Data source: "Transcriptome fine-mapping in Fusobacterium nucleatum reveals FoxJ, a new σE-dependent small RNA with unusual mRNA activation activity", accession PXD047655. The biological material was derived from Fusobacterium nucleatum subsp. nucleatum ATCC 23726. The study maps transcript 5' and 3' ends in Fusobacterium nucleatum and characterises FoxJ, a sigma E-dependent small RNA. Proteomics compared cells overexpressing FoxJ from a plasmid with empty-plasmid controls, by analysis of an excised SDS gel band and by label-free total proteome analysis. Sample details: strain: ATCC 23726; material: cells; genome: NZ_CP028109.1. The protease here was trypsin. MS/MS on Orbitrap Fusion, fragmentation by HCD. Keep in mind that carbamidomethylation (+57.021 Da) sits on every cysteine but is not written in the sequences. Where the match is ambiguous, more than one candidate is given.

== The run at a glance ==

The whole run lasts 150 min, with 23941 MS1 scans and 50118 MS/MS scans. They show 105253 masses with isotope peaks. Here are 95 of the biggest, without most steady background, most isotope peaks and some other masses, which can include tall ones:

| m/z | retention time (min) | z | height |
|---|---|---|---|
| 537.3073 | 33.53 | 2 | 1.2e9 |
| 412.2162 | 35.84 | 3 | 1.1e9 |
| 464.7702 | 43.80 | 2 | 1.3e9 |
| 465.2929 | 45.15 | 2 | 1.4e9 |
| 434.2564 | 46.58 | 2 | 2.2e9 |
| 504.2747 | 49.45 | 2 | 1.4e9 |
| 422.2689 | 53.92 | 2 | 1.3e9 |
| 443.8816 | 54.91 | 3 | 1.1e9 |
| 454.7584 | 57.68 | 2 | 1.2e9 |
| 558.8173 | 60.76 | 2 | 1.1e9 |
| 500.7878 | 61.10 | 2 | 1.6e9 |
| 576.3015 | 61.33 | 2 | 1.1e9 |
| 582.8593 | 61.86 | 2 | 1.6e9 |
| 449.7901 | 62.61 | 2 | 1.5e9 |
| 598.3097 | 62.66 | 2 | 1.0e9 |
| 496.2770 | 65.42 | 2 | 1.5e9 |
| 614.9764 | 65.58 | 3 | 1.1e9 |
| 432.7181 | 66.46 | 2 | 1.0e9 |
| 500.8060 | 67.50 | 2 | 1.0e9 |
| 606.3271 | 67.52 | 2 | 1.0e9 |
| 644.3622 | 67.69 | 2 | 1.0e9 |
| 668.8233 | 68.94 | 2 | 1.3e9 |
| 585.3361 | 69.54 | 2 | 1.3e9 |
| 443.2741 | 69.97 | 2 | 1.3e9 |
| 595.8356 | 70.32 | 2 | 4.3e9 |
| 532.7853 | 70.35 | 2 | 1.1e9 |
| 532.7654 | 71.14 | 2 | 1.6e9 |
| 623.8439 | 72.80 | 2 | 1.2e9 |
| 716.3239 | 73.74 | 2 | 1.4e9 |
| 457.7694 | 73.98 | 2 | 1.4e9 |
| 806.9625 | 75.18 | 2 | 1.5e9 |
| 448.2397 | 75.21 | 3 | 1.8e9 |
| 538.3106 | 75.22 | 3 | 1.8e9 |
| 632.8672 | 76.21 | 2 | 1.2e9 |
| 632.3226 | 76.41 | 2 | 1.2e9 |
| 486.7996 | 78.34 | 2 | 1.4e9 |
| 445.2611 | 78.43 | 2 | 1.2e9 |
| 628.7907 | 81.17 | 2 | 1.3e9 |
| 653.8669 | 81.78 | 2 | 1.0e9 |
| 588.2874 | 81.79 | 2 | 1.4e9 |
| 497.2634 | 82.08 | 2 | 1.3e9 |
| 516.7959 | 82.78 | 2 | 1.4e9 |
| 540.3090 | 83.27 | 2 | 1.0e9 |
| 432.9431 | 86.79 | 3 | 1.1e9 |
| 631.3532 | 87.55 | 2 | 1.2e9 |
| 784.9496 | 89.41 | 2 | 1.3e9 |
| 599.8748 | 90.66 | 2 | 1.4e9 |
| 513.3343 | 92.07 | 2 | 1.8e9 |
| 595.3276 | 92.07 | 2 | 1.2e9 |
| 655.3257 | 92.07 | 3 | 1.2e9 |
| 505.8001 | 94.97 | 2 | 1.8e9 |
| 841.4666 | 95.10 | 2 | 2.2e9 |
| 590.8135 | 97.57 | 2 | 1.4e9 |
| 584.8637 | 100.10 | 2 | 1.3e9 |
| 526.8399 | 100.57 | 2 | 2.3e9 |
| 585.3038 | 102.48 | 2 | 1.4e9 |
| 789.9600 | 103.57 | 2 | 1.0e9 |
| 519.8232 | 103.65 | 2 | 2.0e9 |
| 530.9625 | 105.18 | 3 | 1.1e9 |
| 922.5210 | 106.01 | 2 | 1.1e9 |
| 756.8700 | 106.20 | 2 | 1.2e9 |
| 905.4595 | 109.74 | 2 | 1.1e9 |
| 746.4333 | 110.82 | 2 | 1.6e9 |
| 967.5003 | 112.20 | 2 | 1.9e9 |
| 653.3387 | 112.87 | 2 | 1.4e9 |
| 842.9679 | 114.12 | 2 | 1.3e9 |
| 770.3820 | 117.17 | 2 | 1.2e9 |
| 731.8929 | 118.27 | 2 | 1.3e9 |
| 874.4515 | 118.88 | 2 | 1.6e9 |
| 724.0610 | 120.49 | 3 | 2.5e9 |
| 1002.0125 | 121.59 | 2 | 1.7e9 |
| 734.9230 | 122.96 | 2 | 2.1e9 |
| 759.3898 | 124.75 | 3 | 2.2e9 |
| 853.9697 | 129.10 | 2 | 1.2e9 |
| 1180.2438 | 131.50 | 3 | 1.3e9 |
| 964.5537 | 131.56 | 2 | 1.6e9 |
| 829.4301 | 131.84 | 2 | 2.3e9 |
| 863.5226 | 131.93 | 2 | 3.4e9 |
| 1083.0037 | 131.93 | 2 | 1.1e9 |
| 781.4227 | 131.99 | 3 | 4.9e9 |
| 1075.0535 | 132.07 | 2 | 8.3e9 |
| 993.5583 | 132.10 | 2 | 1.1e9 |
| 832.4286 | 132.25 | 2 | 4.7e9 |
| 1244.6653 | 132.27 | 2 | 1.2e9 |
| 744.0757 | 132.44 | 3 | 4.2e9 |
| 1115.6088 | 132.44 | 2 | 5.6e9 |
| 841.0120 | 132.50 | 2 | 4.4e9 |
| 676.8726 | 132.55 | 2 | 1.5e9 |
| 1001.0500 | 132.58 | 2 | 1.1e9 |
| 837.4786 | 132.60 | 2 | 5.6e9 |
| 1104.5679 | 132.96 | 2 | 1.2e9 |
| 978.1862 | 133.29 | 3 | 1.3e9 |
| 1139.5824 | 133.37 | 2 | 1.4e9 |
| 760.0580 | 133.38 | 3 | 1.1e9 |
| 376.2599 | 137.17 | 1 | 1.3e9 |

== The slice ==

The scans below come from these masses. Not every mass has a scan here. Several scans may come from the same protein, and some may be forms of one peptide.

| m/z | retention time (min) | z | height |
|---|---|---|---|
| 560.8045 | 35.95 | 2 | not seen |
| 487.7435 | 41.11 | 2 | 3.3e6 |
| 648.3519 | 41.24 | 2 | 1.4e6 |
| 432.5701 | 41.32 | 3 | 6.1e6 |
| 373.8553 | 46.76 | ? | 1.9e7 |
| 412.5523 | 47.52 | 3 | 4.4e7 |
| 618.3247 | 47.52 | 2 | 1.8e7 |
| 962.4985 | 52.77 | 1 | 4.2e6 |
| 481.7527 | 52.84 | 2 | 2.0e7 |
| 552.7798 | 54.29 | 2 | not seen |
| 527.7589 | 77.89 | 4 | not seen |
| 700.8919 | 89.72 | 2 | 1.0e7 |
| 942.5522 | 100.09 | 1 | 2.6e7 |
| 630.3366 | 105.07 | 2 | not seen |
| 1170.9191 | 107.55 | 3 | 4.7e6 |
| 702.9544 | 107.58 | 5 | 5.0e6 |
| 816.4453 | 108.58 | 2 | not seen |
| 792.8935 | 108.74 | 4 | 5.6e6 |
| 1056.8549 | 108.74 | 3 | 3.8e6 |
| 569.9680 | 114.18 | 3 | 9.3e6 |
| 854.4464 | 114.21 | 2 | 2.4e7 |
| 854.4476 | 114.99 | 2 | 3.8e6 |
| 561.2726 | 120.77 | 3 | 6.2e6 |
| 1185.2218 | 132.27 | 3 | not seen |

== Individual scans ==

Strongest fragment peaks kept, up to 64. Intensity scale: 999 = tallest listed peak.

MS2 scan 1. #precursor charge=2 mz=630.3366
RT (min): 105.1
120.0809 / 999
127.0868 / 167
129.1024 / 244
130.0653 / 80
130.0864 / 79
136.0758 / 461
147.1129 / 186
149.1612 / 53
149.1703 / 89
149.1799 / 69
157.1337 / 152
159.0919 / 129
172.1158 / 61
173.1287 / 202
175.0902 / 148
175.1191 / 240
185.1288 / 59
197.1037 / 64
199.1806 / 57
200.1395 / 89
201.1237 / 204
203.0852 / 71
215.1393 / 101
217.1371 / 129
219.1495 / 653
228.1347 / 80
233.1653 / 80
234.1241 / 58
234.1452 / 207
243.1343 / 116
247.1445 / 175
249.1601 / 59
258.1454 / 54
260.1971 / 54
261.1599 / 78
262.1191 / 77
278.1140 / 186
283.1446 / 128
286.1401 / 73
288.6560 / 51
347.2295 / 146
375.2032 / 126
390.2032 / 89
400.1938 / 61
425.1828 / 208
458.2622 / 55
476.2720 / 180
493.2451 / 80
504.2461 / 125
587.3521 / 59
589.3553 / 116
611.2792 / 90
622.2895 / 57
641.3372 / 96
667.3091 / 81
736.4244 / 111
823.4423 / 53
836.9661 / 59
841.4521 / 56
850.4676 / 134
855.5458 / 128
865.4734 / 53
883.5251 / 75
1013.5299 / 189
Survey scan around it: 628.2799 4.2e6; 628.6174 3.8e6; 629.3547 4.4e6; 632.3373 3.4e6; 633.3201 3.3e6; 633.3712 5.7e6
Assignments: y1+ at 147.11; y2+ at 234.15; y3+ at 347.23; y4+ at 476.27; y5+ at 589.36; y6+ at 736.42; y7+ at 850.47; y8+ at 1013.53; b2+ at 247.14; y1-H2O+ at 129.10; y1-NH3+ at 130.09; y4-H2O+ at 458.26; a2+ at 219.15; int IS-CO at 173.13; int IS at 201.12; int LE-CO at 215.14; int FL-CO at 233.17; int NF-CO at 234.12; int LE at 243.13; int FL at 261.16; int NF at 262.12; int YN at 278.11; int NFL at 375.20; int FLE at 390.20; int FYN at 425.18; int NFLE at 504.25; immonium F at 120.08; immonium Y at 136.08
Peptide matches:
- VFYNFLEISK	almost certain, 99%
Source protein: Cytosol non-specific dipeptidase (FN1804, Q8RI32)

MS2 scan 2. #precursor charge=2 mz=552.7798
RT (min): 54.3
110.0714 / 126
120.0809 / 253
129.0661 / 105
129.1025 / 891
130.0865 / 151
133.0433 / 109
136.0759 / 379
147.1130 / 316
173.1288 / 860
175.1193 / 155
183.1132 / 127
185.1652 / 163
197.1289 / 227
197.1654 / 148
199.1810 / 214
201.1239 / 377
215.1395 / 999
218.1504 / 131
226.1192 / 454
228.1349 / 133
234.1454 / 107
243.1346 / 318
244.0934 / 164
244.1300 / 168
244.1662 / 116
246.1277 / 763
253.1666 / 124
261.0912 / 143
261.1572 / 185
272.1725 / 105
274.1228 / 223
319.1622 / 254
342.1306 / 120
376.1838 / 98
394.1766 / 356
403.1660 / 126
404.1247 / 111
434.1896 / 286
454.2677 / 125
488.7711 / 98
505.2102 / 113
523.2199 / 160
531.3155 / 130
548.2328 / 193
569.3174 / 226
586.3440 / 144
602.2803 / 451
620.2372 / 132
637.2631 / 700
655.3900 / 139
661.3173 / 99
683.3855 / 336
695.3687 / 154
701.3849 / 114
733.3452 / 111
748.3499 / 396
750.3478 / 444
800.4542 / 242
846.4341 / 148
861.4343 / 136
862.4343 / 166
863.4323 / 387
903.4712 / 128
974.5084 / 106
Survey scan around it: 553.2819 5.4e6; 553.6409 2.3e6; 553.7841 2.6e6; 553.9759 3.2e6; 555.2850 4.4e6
Assignments: y1+ at 147.11; y3+ at 319.16; y4+ at 434.19; y5+ at 548.23; y6+ at 661.32; y7+ at 748.35; y8+ at 861.43; b3+ at 244.13; y1-H2O+ at 129.10; y1-NH3+ at 130.09; b3-H2O+ at 226.12
Peptide matches:
- GSVISLNN[+0.9840]GDK	almost certain, 99%
Source protein: Riboflavin synthase (ribE, D5RAX4)

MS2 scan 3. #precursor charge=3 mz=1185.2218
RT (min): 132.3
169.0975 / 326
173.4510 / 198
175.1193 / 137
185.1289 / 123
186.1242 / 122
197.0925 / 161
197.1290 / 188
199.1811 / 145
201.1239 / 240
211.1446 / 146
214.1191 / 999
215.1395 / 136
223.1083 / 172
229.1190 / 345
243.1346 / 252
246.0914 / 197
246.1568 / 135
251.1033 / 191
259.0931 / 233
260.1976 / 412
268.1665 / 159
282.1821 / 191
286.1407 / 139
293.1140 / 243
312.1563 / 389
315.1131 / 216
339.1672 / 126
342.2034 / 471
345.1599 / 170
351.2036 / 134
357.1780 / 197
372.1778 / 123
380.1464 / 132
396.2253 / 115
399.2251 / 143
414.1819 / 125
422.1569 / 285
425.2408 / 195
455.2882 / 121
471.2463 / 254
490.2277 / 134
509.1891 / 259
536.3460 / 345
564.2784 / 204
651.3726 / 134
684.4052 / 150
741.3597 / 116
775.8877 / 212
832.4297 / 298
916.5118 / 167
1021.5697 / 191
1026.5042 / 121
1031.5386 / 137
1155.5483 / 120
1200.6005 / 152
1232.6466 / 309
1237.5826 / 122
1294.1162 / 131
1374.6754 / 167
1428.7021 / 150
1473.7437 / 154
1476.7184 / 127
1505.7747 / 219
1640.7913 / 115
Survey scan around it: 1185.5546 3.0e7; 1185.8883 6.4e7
Assignments: y2+ at 260.20; y4+ at 536.35; y5+ at 651.37; y8+ at 1021.57; y11+ at 1428.70; y20++ at 1237.58; y21++ at 1294.12; b2+ at 214.12; b3+ at 345.16; b2-NH3+ at 197.09; b4-H2O+ at 414.18; a2+ at 186.12; int IEN-H2O at 339.17; int IID at 342.20; int IEN at 357.18; int EEI at 372.18; int SYE at 380.15; int YEE at 422.16; int IIDI at 455.29; int EIID at 471.25; int SYEE at 509.19
Peptide matches:
- VNMSYEEIIDIIENMQSDYEDRVDDYIIK at M+1	highly likely, 90%
Source protein: Pole-localizer protein TmaR (tmaR, Q8RG97)

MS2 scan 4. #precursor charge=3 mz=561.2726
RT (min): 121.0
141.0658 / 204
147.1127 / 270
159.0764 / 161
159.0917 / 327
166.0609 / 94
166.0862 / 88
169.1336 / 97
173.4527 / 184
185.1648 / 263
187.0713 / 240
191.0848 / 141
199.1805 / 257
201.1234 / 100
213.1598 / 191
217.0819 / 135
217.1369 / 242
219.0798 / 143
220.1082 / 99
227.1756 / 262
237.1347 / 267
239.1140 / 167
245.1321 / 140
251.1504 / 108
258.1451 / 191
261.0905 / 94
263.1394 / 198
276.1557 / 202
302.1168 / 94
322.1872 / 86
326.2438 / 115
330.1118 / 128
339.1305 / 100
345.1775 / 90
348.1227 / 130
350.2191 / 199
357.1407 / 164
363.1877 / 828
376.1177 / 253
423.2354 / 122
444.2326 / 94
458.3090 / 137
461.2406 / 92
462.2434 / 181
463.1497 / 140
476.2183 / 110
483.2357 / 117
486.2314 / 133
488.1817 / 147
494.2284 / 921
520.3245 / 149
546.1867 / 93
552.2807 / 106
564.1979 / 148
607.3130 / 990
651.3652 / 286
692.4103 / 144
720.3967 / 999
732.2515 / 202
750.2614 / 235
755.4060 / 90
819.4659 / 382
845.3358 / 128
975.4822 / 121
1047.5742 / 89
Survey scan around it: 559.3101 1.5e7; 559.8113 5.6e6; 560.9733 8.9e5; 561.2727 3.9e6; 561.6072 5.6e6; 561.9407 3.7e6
Assignments: y1+ at 147.11; y2+ at 276.16; y3+ at 363.19; y4+ at 494.23; y5+ at 607.31; y6+ at 720.40; y7+ at 819.47; y9+ at 1047.57; b2+ at 187.07; b7+ at 750.26; y2-H2O+ at 258.15; y3-H2O+ at 345.18; y4-H2O+ at 476.22; b4-H2O+ at 357.14; b5-H2O+ at 488.18; b7-H2O+ at 732.25; b8-H2O+ at 845.34; a2+ at 159.08; int IV-CO at 185.16; int SM-CO at 191.08; int IL-CO at 199.18; int IV at 213.16; int DT at 217.08; int LM-CO at 217.14; int SM at 219.08; int IL at 227.18; int LM at 245.13; int ME at 261.09; int IVI at 326.24; int SME-H2O at 330.11; int SME at 348.12; int MED at 376.12; int SMED at 463.15
Peptide matches:
- ADTSMEDIVILMSEK	almost certain, 99%
Source protein: Sugar isomerase, KpsF/GutQ family (kdsD, D5REE4)

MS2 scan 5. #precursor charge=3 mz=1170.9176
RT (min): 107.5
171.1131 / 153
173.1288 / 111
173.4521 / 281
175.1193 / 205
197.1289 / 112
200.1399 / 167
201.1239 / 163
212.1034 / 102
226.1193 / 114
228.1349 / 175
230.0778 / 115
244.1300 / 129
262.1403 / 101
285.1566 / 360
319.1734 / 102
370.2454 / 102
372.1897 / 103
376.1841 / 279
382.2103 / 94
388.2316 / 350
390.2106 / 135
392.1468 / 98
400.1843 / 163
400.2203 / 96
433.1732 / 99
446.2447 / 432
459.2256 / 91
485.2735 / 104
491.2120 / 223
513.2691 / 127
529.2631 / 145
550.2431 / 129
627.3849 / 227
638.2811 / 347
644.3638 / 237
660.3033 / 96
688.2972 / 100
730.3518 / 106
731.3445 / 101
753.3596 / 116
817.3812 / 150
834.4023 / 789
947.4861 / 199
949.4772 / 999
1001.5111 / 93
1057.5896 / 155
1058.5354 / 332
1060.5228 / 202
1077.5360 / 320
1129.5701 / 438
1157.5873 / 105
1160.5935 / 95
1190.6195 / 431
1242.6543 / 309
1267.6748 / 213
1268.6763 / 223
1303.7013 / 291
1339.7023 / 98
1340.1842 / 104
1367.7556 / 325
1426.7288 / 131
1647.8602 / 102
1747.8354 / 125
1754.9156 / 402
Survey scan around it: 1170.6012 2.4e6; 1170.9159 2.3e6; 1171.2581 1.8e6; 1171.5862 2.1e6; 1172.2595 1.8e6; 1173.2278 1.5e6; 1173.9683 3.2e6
Assignments: y2+ at 262.14; y3+ at 376.18; y4+ at 491.21; y5+ at 638.28; y7+ at 834.40; y8+ at 947.49; y10+ at 1160.59; y23++ at 1340.18; b4+ at 400.22; b5+ at 529.26; b6+ at 660.30; b7+ at 731.34; y2-H2O+ at 244.13; y7-NH3+ at 817.38; b4-H2O+ at 382.21; int ATQA at 372.19; int EMAT at 433.17; int PVFD at 459.23; int PVFDND at 688.30
Peptide matches:
- VDKGEMATQALSIMEDRPHQINVLPVFDNDK	highly likely, 90%
Source protein: Sugar isomerase, KpsF/GutQ family (kdsD, D5REE4)

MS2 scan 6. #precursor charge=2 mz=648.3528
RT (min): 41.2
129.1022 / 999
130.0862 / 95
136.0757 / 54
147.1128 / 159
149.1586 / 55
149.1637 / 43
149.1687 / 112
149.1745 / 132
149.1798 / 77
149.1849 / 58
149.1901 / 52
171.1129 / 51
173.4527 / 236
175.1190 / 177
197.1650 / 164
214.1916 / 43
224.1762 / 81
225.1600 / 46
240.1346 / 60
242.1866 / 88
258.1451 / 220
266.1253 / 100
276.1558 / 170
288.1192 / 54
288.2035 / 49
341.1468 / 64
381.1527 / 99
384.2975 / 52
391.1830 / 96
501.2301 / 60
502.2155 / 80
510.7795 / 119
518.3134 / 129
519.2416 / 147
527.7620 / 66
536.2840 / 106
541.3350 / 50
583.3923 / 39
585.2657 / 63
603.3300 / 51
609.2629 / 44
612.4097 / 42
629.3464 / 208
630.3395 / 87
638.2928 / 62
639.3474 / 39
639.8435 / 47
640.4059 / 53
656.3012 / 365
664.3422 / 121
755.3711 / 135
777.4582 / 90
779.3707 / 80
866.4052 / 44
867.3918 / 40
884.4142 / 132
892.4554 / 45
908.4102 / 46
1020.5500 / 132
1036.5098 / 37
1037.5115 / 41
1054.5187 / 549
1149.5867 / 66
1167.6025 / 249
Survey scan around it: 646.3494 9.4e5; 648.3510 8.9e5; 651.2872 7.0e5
Assignments: y1+ at 147.11; y2+ at 276.16; y3+ at 391.18; y4+ at 519.24; y5+ at 656.30; y6+ at 755.37; y7+ at 884.41; y9+ at 1054.52; y9++ at 527.76; y10+ at 1167.60; b2+ at 242.19; b5+ at 541.34; b6+ at 640.41; b7+ at 777.46; b9+ at 1020.55; b9++ at 510.78; b10+ at 1149.59; y1-H2O+ at 129.10; y1-NH3+ at 130.09; y2-H2O+ at 258.15; y4-H2O+ at 501.23; y4-NH3+ at 502.22; y5-H2O+ at 638.29; y7-H2O+ at 866.41; y7-NH3+ at 867.39; y9-H2O+ at 1036.51; b2-H2O+ at 224.18; b2-NH3+ at 225.16; a2+ at 214.19; a6+ at 612.41; precursor-H2O++ at 639.35; precursor-NH3++ at 639.84; int LG at 171.11; int HQ at 266.13; int HQD at 381.15; y9-H2O+ 13C at 1037.51
Peptide matches:
- KLGLEVHQDEK	almost certain, 99%
Source protein: Cytosol non-specific dipeptidase (FN1804, Q8RI32)

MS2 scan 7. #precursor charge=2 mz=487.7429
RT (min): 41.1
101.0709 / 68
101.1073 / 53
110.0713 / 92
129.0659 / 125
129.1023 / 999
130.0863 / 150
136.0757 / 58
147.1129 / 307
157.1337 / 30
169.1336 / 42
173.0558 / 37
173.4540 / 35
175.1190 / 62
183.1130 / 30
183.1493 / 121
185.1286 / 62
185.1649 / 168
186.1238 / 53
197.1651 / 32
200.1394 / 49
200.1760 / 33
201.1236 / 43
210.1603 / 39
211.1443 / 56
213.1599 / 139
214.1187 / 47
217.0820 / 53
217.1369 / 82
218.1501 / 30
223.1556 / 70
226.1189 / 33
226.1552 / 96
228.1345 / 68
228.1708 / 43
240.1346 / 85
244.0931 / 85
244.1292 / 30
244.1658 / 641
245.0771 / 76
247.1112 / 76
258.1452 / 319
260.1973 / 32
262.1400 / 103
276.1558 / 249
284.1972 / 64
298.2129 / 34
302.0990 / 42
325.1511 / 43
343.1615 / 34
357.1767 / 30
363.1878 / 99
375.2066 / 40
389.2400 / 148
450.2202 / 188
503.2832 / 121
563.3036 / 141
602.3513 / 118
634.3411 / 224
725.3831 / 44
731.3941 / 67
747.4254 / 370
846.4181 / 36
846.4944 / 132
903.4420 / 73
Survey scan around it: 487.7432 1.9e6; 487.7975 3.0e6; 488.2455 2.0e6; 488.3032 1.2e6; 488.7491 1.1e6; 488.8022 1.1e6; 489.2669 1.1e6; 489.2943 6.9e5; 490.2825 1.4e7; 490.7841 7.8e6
Assignments: y1+ at 147.11; y2+ at 276.16; y3+ at 389.24; y4+ at 503.28; y5+ at 602.35; y6+ at 731.39; y7+ at 846.42; y8+ at 903.44; b2+ at 129.07; b3+ at 244.09; y1-H2O+ at 129.10; y1-NH3+ at 130.09; y2-H2O+ at 258.15; a2+ at 101.07; int GDE at 302.10; int EVN-H2O at 325.15; int EVN at 343.16; int NLE at 357.18; immonium K at 101.11
Peptide matches:
- AGDEVNLEK	almost certain, 99%
Source protein: Riboflavin synthase (ribE, D5RAX4)
Likely co-fragmented peptide: KVIALSTDK, charge 2, m/z 487.80; its peaks: b2+ at 228.17; y2+ at 262.14; y3+ at 363.19; y4+ at 450.22; y5+ at 563.30; y6+ at 634.34; y7+ at 747.43; y8+ at 846.49

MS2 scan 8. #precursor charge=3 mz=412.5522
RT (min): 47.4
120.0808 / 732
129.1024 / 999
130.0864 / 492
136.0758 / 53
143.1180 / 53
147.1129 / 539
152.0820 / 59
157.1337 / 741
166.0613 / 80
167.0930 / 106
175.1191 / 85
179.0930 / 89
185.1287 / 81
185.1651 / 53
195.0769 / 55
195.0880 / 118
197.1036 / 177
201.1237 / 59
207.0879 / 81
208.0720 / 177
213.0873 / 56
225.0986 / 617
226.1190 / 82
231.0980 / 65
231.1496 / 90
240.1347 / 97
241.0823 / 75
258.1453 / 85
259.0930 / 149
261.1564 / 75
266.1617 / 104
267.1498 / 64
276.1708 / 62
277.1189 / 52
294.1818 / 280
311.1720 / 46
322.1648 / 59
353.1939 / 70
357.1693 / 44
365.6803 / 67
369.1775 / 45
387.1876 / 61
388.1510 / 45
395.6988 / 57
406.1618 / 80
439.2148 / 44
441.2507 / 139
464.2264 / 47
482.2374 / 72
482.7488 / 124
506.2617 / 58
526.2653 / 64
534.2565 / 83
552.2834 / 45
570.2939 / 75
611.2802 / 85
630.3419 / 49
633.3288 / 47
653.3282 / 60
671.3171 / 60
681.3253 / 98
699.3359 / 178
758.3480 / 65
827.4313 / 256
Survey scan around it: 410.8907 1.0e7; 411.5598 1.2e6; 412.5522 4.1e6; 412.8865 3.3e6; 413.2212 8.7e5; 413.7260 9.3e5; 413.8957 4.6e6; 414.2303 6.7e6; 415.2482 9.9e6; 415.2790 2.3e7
Assignments: y1+ at 147.11; y2+ at 294.18; y3+ at 441.25; y4+ at 570.29; y5+ at 699.34; y6+ at 827.43; y7++ at 482.75; y8++ at 526.27; b2+ at 185.13; y1-H2O+ at 129.10; y1-NH3+ at 130.09; y2-H2O+ at 276.17; y4-H2O+ at 552.28; y5-H2O+ at 681.33; a2+ at 157.13; int SH-CO at 197.10; int LS at 201.12; int SH-H2O at 207.09; int SH at 225.10; int EE-CO at 231.10; int KE-H2O at 240.13; int EE-H2O at 241.08; int KE at 258.15; int EE at 259.09; int HK at 266.16; int EF at 277.12; int SHK at 353.19; int KEE-H2O at 369.18; int KEE at 387.19; int EEF-H2O at 388.15; int EEF at 406.16; int SHKE at 482.24; int KEEF at 534.26; immonium F at 120.08
Peptide matches:
- ALSHKEEFFK	almost certain, 99%
Source protein: Sugar isomerase, KpsF/GutQ family (kdsD, D5REE4)

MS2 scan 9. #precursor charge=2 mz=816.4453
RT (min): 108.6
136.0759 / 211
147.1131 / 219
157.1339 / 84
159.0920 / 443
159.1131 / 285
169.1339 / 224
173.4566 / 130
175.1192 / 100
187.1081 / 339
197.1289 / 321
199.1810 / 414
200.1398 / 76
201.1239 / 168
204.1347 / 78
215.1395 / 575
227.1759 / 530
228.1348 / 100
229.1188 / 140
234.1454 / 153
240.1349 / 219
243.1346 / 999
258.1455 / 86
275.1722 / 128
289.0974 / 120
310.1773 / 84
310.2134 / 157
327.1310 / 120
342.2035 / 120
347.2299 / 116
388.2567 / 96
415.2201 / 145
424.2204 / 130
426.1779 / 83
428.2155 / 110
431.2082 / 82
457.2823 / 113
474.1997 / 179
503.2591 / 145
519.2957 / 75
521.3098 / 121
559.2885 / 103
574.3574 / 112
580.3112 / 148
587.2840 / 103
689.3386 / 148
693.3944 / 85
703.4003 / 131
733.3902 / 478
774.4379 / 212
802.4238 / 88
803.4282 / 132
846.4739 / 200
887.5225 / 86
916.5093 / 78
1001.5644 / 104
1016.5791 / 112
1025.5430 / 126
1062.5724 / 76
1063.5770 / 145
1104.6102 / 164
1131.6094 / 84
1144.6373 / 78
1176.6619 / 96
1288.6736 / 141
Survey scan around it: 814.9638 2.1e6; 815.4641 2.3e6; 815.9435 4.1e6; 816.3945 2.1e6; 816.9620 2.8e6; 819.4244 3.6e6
Assignments: y1+ at 147.11; y2+ at 234.15; y3+ at 347.23; y5+ at 574.36; y6+ at 703.40; y7+ at 774.44; y8+ at 887.52; y9+ at 1001.56; y12+ at 1288.67; b2+ at 243.13; b3+ at 342.20; a2+ at 215.14; int VSA-H2O at 240.13; int VSA at 258.15; int AENL at 428.22
Peptide matches:
- IEVSAENLAENLLSK at M+2	almost certain, 99%
Source protein: Cytosol non-specific dipeptidase (FN1804, Q8RI32)

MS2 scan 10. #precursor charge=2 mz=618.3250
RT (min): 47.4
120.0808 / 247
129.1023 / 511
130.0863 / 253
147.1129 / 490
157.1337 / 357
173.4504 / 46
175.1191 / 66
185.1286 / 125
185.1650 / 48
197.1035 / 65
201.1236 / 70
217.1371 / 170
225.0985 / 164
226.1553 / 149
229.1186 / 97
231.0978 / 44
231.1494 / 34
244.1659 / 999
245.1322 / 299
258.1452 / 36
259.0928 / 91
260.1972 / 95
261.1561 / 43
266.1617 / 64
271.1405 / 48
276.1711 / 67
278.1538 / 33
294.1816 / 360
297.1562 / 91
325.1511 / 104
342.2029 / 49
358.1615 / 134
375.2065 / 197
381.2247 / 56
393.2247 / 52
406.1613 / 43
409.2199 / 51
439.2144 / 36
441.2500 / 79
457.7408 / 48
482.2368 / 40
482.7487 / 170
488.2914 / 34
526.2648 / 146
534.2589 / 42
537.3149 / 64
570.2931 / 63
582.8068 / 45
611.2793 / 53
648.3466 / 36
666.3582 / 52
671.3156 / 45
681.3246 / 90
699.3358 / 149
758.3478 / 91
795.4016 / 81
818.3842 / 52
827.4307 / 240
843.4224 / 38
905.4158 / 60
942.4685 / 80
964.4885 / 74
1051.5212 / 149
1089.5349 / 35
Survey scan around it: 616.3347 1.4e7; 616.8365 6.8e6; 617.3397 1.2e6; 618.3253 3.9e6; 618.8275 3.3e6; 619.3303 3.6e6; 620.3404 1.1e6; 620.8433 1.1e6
The same neutral mass as scan 8, in a different charge state and at about the same time. Recurring here: that scan's y1+, y2+, y3+, y4+, y5+, y6+, y7++ and y8++.
Assignments: y1+ at 147.11; y2+ at 294.18; y3+ at 441.25; y4+ at 570.29; y5+ at 699.34; y6+ at 827.43; y7+ at 964.49; y7++ at 482.75; y8+ at 1051.52; y8++ at 526.26; y9++ at 582.81; b2+ at 185.13; b4+ at 409.22; b5+ at 537.31; b6+ at 666.36; b7+ at 795.40; b8+ at 942.47; b9+ at 1089.53; y1-H2O+ at 129.10; y1-NH3+ at 130.09; y2-H2O+ at 276.17; y5-H2O+ at 681.32; b6-H2O+ at 648.35; a2+ at 157.13; a3+ at 244.17; a4+ at 381.22; int SH-CO at 197.10; int LS at 201.12; int SH at 225.10; int EE-CO at 231.10; int KE at 258.15; int EE at 259.09; int HK at 266.16; int EEF at 406.16; int SHKE at 482.24; int KEEF at 534.26; immonium F at 120.08
Peptide matches:
- ALSHKEEFFK	almost certain, 99%
Source protein: Sugar isomerase, KpsF/GutQ family (kdsD, D5REE4)

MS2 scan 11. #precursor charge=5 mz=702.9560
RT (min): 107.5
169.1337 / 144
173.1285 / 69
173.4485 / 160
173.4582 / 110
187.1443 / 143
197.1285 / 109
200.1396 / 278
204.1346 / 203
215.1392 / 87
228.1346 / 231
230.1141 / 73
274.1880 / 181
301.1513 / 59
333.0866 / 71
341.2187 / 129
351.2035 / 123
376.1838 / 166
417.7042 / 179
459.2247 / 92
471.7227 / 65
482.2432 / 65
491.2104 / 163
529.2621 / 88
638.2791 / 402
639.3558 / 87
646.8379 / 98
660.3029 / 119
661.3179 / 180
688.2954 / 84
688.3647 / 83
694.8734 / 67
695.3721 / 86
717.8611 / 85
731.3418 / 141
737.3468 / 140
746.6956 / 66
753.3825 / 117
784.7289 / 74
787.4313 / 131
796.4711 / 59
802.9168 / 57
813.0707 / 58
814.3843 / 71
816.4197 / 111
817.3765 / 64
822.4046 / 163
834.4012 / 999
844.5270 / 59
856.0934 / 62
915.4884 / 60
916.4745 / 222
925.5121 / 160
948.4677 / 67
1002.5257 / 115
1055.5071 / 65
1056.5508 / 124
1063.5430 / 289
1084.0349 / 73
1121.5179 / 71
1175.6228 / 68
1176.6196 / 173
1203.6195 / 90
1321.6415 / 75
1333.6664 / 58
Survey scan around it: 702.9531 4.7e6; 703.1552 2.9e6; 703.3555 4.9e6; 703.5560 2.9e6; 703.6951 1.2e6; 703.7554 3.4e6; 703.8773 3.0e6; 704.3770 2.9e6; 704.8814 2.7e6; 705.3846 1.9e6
Same neutral mass as scan 5, at another charge and at about the same time. The peaks in common include scan 5's b5+, b6+, b7+, y3+, y4+, y5+ and y7+.
Assignments: y3+ at 376.18; y4+ at 491.21; y5+ at 638.28; y6+ at 737.35; y7+ at 834.40; y7++ at 417.70; y18++ at 1084.03; b5+ at 529.26; b6+ at 660.30; b7+ at 731.34; b19++ at 1055.51; b20+++ at 746.70; b22+++ at 822.40; y7-NH3+ at 817.38; b8-H2O+ at 814.38; b9-H2O++ at 471.72; int DKG at 301.15; int PVFD at 459.22; int PVFDND at 688.30
Peptide matches:
- VDKGEMATQALSIMEDRPHQINVLPVFDNDK	highly likely, 90%
Source protein: Sugar isomerase, KpsF/GutQ family (kdsD, D5REE4)
Likely co-fragmented peptide: NLLFEVEVADVR, charge 2, m/z 702.38; its peaks: b2+ at 228.13; y2+ at 274.19; b3+ at 341.22; y6+ at 688.36; y7+ at 787.43; y8+ at 916.47; y9+ at 1063.54

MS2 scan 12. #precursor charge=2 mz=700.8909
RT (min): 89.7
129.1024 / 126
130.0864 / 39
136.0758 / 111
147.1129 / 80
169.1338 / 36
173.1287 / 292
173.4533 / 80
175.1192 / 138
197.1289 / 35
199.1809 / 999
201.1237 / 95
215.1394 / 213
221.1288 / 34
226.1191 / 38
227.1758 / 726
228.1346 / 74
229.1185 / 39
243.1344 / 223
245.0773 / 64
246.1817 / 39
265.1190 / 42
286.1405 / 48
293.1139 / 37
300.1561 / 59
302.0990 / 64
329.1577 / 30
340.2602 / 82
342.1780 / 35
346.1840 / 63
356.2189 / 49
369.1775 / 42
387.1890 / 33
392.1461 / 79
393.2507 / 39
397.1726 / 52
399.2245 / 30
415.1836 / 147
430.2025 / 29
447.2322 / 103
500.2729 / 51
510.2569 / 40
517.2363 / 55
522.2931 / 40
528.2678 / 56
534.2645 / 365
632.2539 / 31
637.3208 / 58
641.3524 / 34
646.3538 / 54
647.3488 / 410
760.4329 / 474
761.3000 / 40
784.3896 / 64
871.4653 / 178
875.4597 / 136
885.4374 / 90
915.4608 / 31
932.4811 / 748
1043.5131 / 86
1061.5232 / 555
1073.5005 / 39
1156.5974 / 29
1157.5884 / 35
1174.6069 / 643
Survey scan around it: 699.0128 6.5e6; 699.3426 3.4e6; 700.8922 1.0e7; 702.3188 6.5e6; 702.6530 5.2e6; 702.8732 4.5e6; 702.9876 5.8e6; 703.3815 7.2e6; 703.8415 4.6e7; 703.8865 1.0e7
Assignments: y1+ at 175.12; y3+ at 346.18; y4+ at 447.23; y5+ at 534.26; y6+ at 647.35; y7+ at 760.43; y8+ at 875.46; y9+ at 932.48; y10+ at 1061.52; y11+ at 1174.61; b2+ at 227.18; b3+ at 340.26; b6+ at 641.35; y3-NH3+ at 329.16; y4-NH3+ at 430.20; y5-NH3+ at 517.24; y9-NH3+ at 915.46; y10-H2O+ at 1043.51; y11-H2O+ at 1156.60; y11-NH3+ at 1157.59; a2+ at 199.18; int LS-CO at 173.13; int LS at 201.12; int LE-CO at 215.14; int DI at 229.12; int LE at 243.13; int GDI at 286.14; int LEG at 300.16; int EGD at 302.10; int ILE at 356.22; int GDIL at 399.22; int LEGD at 415.18
Peptide matches:
- LILEGDILSTGNR	almost certain, 99%
Source protein: Cytosol non-specific dipeptidase (FN1804, Q8RI32)

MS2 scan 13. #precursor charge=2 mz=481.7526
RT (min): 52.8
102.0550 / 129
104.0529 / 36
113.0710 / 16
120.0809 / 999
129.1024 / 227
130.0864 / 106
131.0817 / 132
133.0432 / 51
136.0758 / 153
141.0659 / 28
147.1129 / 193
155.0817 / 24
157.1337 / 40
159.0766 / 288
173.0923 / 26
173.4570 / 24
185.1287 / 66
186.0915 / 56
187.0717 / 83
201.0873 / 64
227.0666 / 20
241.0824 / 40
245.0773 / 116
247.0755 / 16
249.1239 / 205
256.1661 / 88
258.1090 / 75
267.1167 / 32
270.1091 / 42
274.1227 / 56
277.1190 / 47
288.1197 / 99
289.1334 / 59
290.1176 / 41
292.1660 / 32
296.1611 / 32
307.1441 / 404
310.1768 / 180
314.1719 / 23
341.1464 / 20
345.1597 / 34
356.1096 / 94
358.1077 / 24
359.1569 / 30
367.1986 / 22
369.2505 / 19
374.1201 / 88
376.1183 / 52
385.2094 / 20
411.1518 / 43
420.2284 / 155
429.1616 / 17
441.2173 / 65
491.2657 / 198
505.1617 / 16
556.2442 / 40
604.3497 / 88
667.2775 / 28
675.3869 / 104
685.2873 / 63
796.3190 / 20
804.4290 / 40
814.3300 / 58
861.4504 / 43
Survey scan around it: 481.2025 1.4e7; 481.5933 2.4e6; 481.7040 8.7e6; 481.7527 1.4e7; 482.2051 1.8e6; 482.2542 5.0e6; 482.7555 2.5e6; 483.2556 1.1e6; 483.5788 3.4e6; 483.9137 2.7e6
Assignments: y1+ at 147.11; y2+ at 307.14; y3+ at 420.23; y4+ at 491.27; y5+ at 604.35; y6+ at 675.39; y7+ at 804.43; y8+ at 861.45; b2+ at 159.08; b3+ at 288.12; b4+ at 359.16; y1-H2O+ at 129.10; y1-NH3+ at 130.09; y2-H2O+ at 289.13; y2-NH3+ at 290.12; b2-H2O+ at 141.07; b3-H2O+ at 270.11; b4-H2O+ at 341.15; a2+ at 131.08; int ALA at 256.17; int GEA at 258.11; int EAL-H2O at 296.16; int EAL at 314.17; int ALC at 345.16; int ALAL at 369.25; int EALA at 385.21; immonium E at 102.06; immonium C(cam) at 133.04
Peptide matches:
- TGEALALCK	almost certain, 99%
Source protein: Sugar isomerase, KpsF/GutQ family (kdsD, D5REE4)
Likely co-fragmented peptide: FEEDMYK, charge 2, m/z 481.20; its peaks: b2+ at 277.12; y2+ at 310.18; y3+ at 441.22; y4+ at 556.24; y5+ at 685.29; y6+ at 814.33

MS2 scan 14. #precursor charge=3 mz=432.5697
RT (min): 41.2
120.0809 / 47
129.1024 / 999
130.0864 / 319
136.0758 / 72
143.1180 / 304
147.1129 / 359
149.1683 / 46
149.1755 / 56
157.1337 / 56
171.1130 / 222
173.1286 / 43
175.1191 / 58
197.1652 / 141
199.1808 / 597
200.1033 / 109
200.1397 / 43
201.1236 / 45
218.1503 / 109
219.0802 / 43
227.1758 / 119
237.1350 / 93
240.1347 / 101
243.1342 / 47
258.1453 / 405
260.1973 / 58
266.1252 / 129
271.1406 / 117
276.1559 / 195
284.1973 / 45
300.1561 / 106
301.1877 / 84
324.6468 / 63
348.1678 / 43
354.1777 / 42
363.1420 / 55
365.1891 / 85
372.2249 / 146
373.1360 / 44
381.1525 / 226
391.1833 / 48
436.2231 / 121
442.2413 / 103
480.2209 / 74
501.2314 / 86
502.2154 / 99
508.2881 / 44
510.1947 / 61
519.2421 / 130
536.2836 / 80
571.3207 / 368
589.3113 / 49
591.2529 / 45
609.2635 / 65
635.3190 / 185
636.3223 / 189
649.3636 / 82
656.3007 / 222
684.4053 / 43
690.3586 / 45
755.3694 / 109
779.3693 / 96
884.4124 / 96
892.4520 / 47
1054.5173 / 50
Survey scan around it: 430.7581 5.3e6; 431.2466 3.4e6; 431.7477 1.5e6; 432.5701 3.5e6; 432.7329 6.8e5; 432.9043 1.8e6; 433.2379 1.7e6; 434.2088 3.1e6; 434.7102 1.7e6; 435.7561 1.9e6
Same neutral mass as scan 6, in a different charge state and at about the same time. Shared peaks include scan 6's y1+, y2+, y3+, y4+, y5+, y6+, y7+ and y9+.
Assignments: y1+ at 147.11; y2+ at 276.16; y3+ at 391.18; y4+ at 519.24; y5+ at 656.30; y6+ at 755.37; y7+ at 884.41; y9+ at 1054.52; y1-H2O+ at 129.10; y1-NH3+ at 130.09; y2-H2O+ at 258.15; y4-H2O+ at 501.23; y4-NH3+ at 502.22; int LGL at 284.20; int GLE at 300.16; int QDE at 373.14; int HQD at 381.15; int VHQD at 480.22; int HQDE at 510.19
Peptide matches:
- KLGLEVHQDEK	almost certain, 99%
Source protein: Cytosol non-specific dipeptidase (FN1804, Q8RI32)

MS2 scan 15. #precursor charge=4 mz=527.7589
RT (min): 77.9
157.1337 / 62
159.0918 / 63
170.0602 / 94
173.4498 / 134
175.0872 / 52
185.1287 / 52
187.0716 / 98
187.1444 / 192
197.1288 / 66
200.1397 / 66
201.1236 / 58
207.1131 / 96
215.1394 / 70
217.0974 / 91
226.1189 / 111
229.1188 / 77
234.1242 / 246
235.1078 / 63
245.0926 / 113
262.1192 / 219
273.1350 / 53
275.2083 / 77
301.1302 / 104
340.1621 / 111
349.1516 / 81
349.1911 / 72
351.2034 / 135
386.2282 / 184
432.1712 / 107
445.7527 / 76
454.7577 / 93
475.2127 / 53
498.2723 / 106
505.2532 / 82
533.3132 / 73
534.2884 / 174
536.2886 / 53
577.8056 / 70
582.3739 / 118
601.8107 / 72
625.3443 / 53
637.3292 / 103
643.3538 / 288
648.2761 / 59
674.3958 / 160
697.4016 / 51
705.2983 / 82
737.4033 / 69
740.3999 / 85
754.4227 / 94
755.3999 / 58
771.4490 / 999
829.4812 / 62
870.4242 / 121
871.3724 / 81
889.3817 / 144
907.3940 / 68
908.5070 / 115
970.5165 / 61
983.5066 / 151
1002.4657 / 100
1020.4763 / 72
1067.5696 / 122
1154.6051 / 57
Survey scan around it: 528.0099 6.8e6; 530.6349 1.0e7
Assignments: y7+ at 674.40; y8+ at 771.45; y8++ at 386.23; y9+ at 908.51; y9++ at 454.76; y10++ at 536.29; y11++ at 601.81; y12++ at 637.33; b2+ at 262.12; b3+ at 349.15; y8-NH3+ at 754.42; y9-H2O++ at 445.75; b2-NH3+ at 245.09; b8-NH3+ at 889.38; a2+ at 234.12; int PQN at 340.16; int MYH at 432.17
Peptide matches:
- NFSPQNFAMYHPGGSLGRK	highly likely, 90%
Source protein: Sugar isomerase, KpsF/GutQ family (kdsD, D5REE4)

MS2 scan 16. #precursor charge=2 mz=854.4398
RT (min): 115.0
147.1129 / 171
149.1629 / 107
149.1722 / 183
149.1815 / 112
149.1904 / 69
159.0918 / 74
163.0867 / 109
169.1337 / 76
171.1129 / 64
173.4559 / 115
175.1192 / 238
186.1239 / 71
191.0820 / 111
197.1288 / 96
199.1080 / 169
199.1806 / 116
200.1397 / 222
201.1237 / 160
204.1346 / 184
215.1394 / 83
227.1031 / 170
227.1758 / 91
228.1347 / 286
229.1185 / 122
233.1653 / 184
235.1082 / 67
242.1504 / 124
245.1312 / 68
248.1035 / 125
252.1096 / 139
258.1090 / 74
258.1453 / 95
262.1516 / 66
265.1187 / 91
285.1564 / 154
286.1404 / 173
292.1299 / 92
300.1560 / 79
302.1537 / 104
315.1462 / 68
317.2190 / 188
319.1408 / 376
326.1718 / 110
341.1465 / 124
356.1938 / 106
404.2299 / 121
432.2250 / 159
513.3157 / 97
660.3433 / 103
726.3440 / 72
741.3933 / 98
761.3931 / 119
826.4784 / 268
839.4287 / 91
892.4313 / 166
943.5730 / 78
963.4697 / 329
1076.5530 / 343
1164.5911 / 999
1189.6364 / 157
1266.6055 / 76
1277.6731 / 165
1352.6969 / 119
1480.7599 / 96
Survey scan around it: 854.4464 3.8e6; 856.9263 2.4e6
Assignments: y1+ at 175.12; y2+ at 262.15; y6+ at 660.34; y7+ at 761.39; y8+ at 892.43; y9+ at 963.47; y10+ at 1076.55; y11+ at 1189.64; y12+ at 1352.70; y14+ at 1480.76; b2+ at 228.13; b3+ at 285.16; b4+ at 356.19; a2+ at 200.14; int IGA at 242.15; int GAY at 292.13
Peptide matches:
- NIGAYIIAMTGNINSR	highly likely, 90%
Source protein: Sugar isomerase, KpsF/GutQ family (kdsD, D5REE4)
Likely co-fragmented peptide: AGWIIPVEISVYSDR, charge 2, m/z 852.95; its peaks: b3+ at 315.15; y6+ at 726.34; y7+ at 839.43; y10+ at 1164.59; y11+ at 1277.67

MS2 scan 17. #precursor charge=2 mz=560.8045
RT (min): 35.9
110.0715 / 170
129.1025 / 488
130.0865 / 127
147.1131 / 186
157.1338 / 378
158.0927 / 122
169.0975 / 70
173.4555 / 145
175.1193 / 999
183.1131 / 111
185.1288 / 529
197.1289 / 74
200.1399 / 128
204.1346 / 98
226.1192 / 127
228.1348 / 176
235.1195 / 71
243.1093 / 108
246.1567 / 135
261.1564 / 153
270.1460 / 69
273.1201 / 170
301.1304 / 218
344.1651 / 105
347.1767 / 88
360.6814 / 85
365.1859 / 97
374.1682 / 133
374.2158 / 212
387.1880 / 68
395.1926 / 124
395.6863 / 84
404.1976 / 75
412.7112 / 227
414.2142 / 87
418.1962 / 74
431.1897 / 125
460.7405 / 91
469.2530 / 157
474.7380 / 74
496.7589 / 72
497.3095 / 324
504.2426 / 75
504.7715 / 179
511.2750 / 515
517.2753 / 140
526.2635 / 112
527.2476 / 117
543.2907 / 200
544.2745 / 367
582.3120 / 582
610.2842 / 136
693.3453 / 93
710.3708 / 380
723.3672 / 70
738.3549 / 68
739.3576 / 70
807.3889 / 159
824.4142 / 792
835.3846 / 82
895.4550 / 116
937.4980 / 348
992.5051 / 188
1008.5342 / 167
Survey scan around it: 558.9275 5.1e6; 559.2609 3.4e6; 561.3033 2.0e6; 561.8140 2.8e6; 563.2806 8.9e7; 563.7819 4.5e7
Assignments: y1+ at 147.11; y2+ at 261.16; y5+ at 610.28; y6+ at 723.37; y7+ at 824.41; y7++ at 412.71; y8+ at 895.46; y9+ at 992.51; y9++ at 496.76; y1-H2O+ at 129.10; y1-NH3+ at 130.09; y7-NH3+ at 807.39; y7-NH3++ at 404.20
Peptide matches:
- KPATLGYENK	almost certain, 99%
Source protein: Cytosol non-specific dipeptidase (FN1804, Q8RI32)
Likely co-fragmented peptide: IALNQAHQAR, charge 2, m/z 561.31; its peaks: y1+ at 175.12; b2+ at 185.13; y2+ at 246.16; y3+ at 374.22; y4+ at 511.28; y5+ at 582.31; y6+ at 710.37; y8+ at 937.50; y9+ at 1008.53

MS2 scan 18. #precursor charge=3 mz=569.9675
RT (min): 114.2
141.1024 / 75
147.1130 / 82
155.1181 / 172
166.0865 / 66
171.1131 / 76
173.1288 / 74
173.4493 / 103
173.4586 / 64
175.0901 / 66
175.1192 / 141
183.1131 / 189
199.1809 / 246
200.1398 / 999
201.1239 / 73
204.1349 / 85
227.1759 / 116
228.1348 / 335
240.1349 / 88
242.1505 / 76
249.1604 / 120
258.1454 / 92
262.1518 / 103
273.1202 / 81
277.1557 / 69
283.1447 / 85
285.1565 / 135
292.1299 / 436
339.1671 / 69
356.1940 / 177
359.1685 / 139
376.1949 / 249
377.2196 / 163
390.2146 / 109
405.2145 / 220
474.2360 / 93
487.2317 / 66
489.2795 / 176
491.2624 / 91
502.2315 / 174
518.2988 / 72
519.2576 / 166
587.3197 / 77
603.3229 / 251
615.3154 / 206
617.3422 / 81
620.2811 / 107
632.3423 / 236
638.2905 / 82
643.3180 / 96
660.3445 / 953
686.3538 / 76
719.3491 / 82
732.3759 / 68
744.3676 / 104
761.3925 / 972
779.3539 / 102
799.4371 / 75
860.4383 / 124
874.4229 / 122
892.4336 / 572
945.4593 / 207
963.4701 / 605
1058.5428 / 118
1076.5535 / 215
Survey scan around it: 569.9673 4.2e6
Same neutral mass as scan 16, in a different charge state. Recurring here: scan 16's b4+, y1+, y2+, y6+, y7+, y8+, y9+ and y10+.
Assignments: y1+ at 175.12; y2+ at 262.15; y3+ at 376.19; y4+ at 489.28; y5+ at 603.32; y6+ at 660.34; y7+ at 761.39; y8+ at 892.43; y9+ at 963.47; y10+ at 1076.55; b2+ at 228.13; b3+ at 285.16; b4+ at 356.19; b5+ at 519.26; b6+ at 632.34; y3-NH3+ at 359.17; y6-NH3+ at 643.32; y7-NH3+ at 744.37; y8-H2O+ at 874.42; y9-H2O+ at 945.46; y10-H2O+ at 1058.54; y14-NH3++ at 732.38; b4-NH3+ at 339.17; b5-NH3+ at 502.23; b6-NH3+ at 615.32; b8-NH3+ at 799.44; a2+ at 200.14; a5+ at 491.26; int IG at 171.11; int II-CO at 199.18; int II at 227.18; int IGA at 242.15; int YI-CO at 249.16; int TGN at 273.12; int YI at 277.16; int GAY at 292.13; int IGAY at 405.21
Peptide matches:
- NIGAYIIAMTGNINSR	almost certain, 99%
Source protein: Sugar isomerase, KpsF/GutQ family (kdsD, D5REE4)

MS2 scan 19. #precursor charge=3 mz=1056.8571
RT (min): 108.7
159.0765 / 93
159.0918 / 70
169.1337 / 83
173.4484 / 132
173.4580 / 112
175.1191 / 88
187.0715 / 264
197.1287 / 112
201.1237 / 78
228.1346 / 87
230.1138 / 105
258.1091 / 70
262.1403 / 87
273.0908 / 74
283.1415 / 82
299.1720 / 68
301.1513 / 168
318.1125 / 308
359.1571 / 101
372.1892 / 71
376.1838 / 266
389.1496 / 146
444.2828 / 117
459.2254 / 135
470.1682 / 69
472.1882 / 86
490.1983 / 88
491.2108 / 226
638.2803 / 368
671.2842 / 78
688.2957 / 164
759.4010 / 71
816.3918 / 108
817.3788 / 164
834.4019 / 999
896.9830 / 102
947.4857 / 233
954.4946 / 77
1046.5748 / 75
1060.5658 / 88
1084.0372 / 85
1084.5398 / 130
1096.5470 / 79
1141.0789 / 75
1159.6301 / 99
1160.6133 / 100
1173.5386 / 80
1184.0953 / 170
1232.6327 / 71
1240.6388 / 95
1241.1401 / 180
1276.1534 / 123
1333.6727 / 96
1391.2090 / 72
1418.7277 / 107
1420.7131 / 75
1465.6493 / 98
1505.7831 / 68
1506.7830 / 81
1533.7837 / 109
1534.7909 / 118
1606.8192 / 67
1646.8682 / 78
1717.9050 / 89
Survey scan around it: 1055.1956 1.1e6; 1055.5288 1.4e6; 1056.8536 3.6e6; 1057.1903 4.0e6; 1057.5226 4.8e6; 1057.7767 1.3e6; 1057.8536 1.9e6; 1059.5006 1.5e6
Against scan 5, the neutral mass is about 342.18 Da lighter. The peaks in common include that scan's y2+, y3+, y4+, y5+, y7+ and y8+. Shifted by that mass: that scan's b6+ to 318.11 (b3+ here).
Assignments: y2+ at 262.14; y3+ at 376.18; y4+ at 491.21; y5+ at 638.28; y7+ at 834.40; y8+ at 947.49; y18++ at 1084.04; y20++ at 1184.10; y21++ at 1240.64; y22++ at 1276.15; b2+ at 187.07; b3+ at 318.11; b4+ at 389.15; b5+ at 490.20; y3-NH3+ at 359.16; y7-H2O+ at 816.39; y7-NH3+ at 817.38; b5-H2O+ at 472.19; b7-H2O+ at 671.28; a2+ at 159.08; int PV-CO at 169.13; int PV at 197.13; int LS at 201.12; int IN at 228.13; int TQ at 230.11; int ATQ-H2O at 283.14; int ATQ at 301.15; int ATQA at 372.19; int PVFD at 459.23; int PVFDND at 688.30; y18++ 13C at 1084.54; y21++ 13C at 1241.14
Peptide matches:
- GEMATQALSIMEDRPHQINVLPVFDNDK	almost certain, 99%
Source protein: Sugar isomerase, KpsF/GutQ family (kdsD, D5REE4)

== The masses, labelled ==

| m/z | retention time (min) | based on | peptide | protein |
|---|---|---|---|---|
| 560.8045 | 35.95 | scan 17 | KPATLGYENK | Cytosol non-specific dipeptidase (Q8RI32) |
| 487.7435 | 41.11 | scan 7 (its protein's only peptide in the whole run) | AGDEVNLEK | ribE (rests on one peptide) |
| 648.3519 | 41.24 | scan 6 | KLGLEVHQDEK | Cytosol non-specific dipeptidase (Q8RI32) |
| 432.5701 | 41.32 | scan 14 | KLGLEVHQDEK | Cytosol non-specific dipeptidase (Q8RI32) |
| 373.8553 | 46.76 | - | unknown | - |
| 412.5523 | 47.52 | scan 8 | ALSHKEEFFK | kdsD |
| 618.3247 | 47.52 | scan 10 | ALSHKEEFFK | kdsD |
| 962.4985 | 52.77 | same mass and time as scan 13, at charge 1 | TGEALALCK | kdsD |
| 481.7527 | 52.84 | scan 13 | TGEALALCK | kdsD |
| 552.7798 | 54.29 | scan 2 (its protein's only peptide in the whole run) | GSVISLNN[+0.9840]GDK | ribE (rests on one peptide) |
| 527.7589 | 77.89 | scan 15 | NFSPQNFAMYHPGGSLGRK | kdsD |
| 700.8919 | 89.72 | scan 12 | LILEGDILSTGNR | Cytosol non-specific dipeptidase (Q8RI32) |
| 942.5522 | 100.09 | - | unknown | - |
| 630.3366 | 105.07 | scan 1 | VFYNFLEISK | Cytosol non-specific dipeptidase (Q8RI32) |
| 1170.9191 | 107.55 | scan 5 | VDKGEMATQALSIMEDRPHQINVLPVFDNDK | kdsD |
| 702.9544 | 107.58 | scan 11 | VDKGEMATQALSIMEDRPHQINVLPVFDNDK | kdsD |
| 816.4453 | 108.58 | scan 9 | IEVSAENLAENLLSK at M+2 | Cytosol non-specific dipeptidase (Q8RI32) |
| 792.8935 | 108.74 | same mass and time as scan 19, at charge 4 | GEMATQALSIMEDRPHQINVLPVFDNDK | kdsD |
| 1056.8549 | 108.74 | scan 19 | GEMATQALSIMEDRPHQINVLPVFDNDK | kdsD |
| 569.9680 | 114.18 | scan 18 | NIGAYIIAMTGNINSR | kdsD |
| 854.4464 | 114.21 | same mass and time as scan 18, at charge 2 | NIGAYIIAMTGNINSR | kdsD |
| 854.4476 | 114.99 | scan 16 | NIGAYIIAMTGNINSR | kdsD |
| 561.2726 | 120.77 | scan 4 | ADTSMEDIVILMSEK | kdsD |
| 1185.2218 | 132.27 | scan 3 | VNMSYEEIIDIIENMQSDYEDRVDDYIIK at M+1 | tmaR |

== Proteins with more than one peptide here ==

- Scans 1, 6, 9, 12, 14 and 17: 5 peptides of Cytosol non-specific dipeptidase (FN1804, Q8RI32). These scans cover residues 14-23, 44-54, 61-70, 100-112 and 303-317 of its 486 residues.
- Scans 2 and 7: 2 peptides of Riboflavin synthase (ribE, D5RAX4). These scans cover residues 10-20 and 77-85 of its 218 residues.
- Scans 4, 5, 8, 10, 11, 13, 15, 16, 18 and 19: 7 peptides of Sugar isomerase, KpsF/GutQ family (kdsD, D5REE4). These scans cover residues 115-130, 177-195, 206-229, 256-265 and 279-309 of its 323 residues.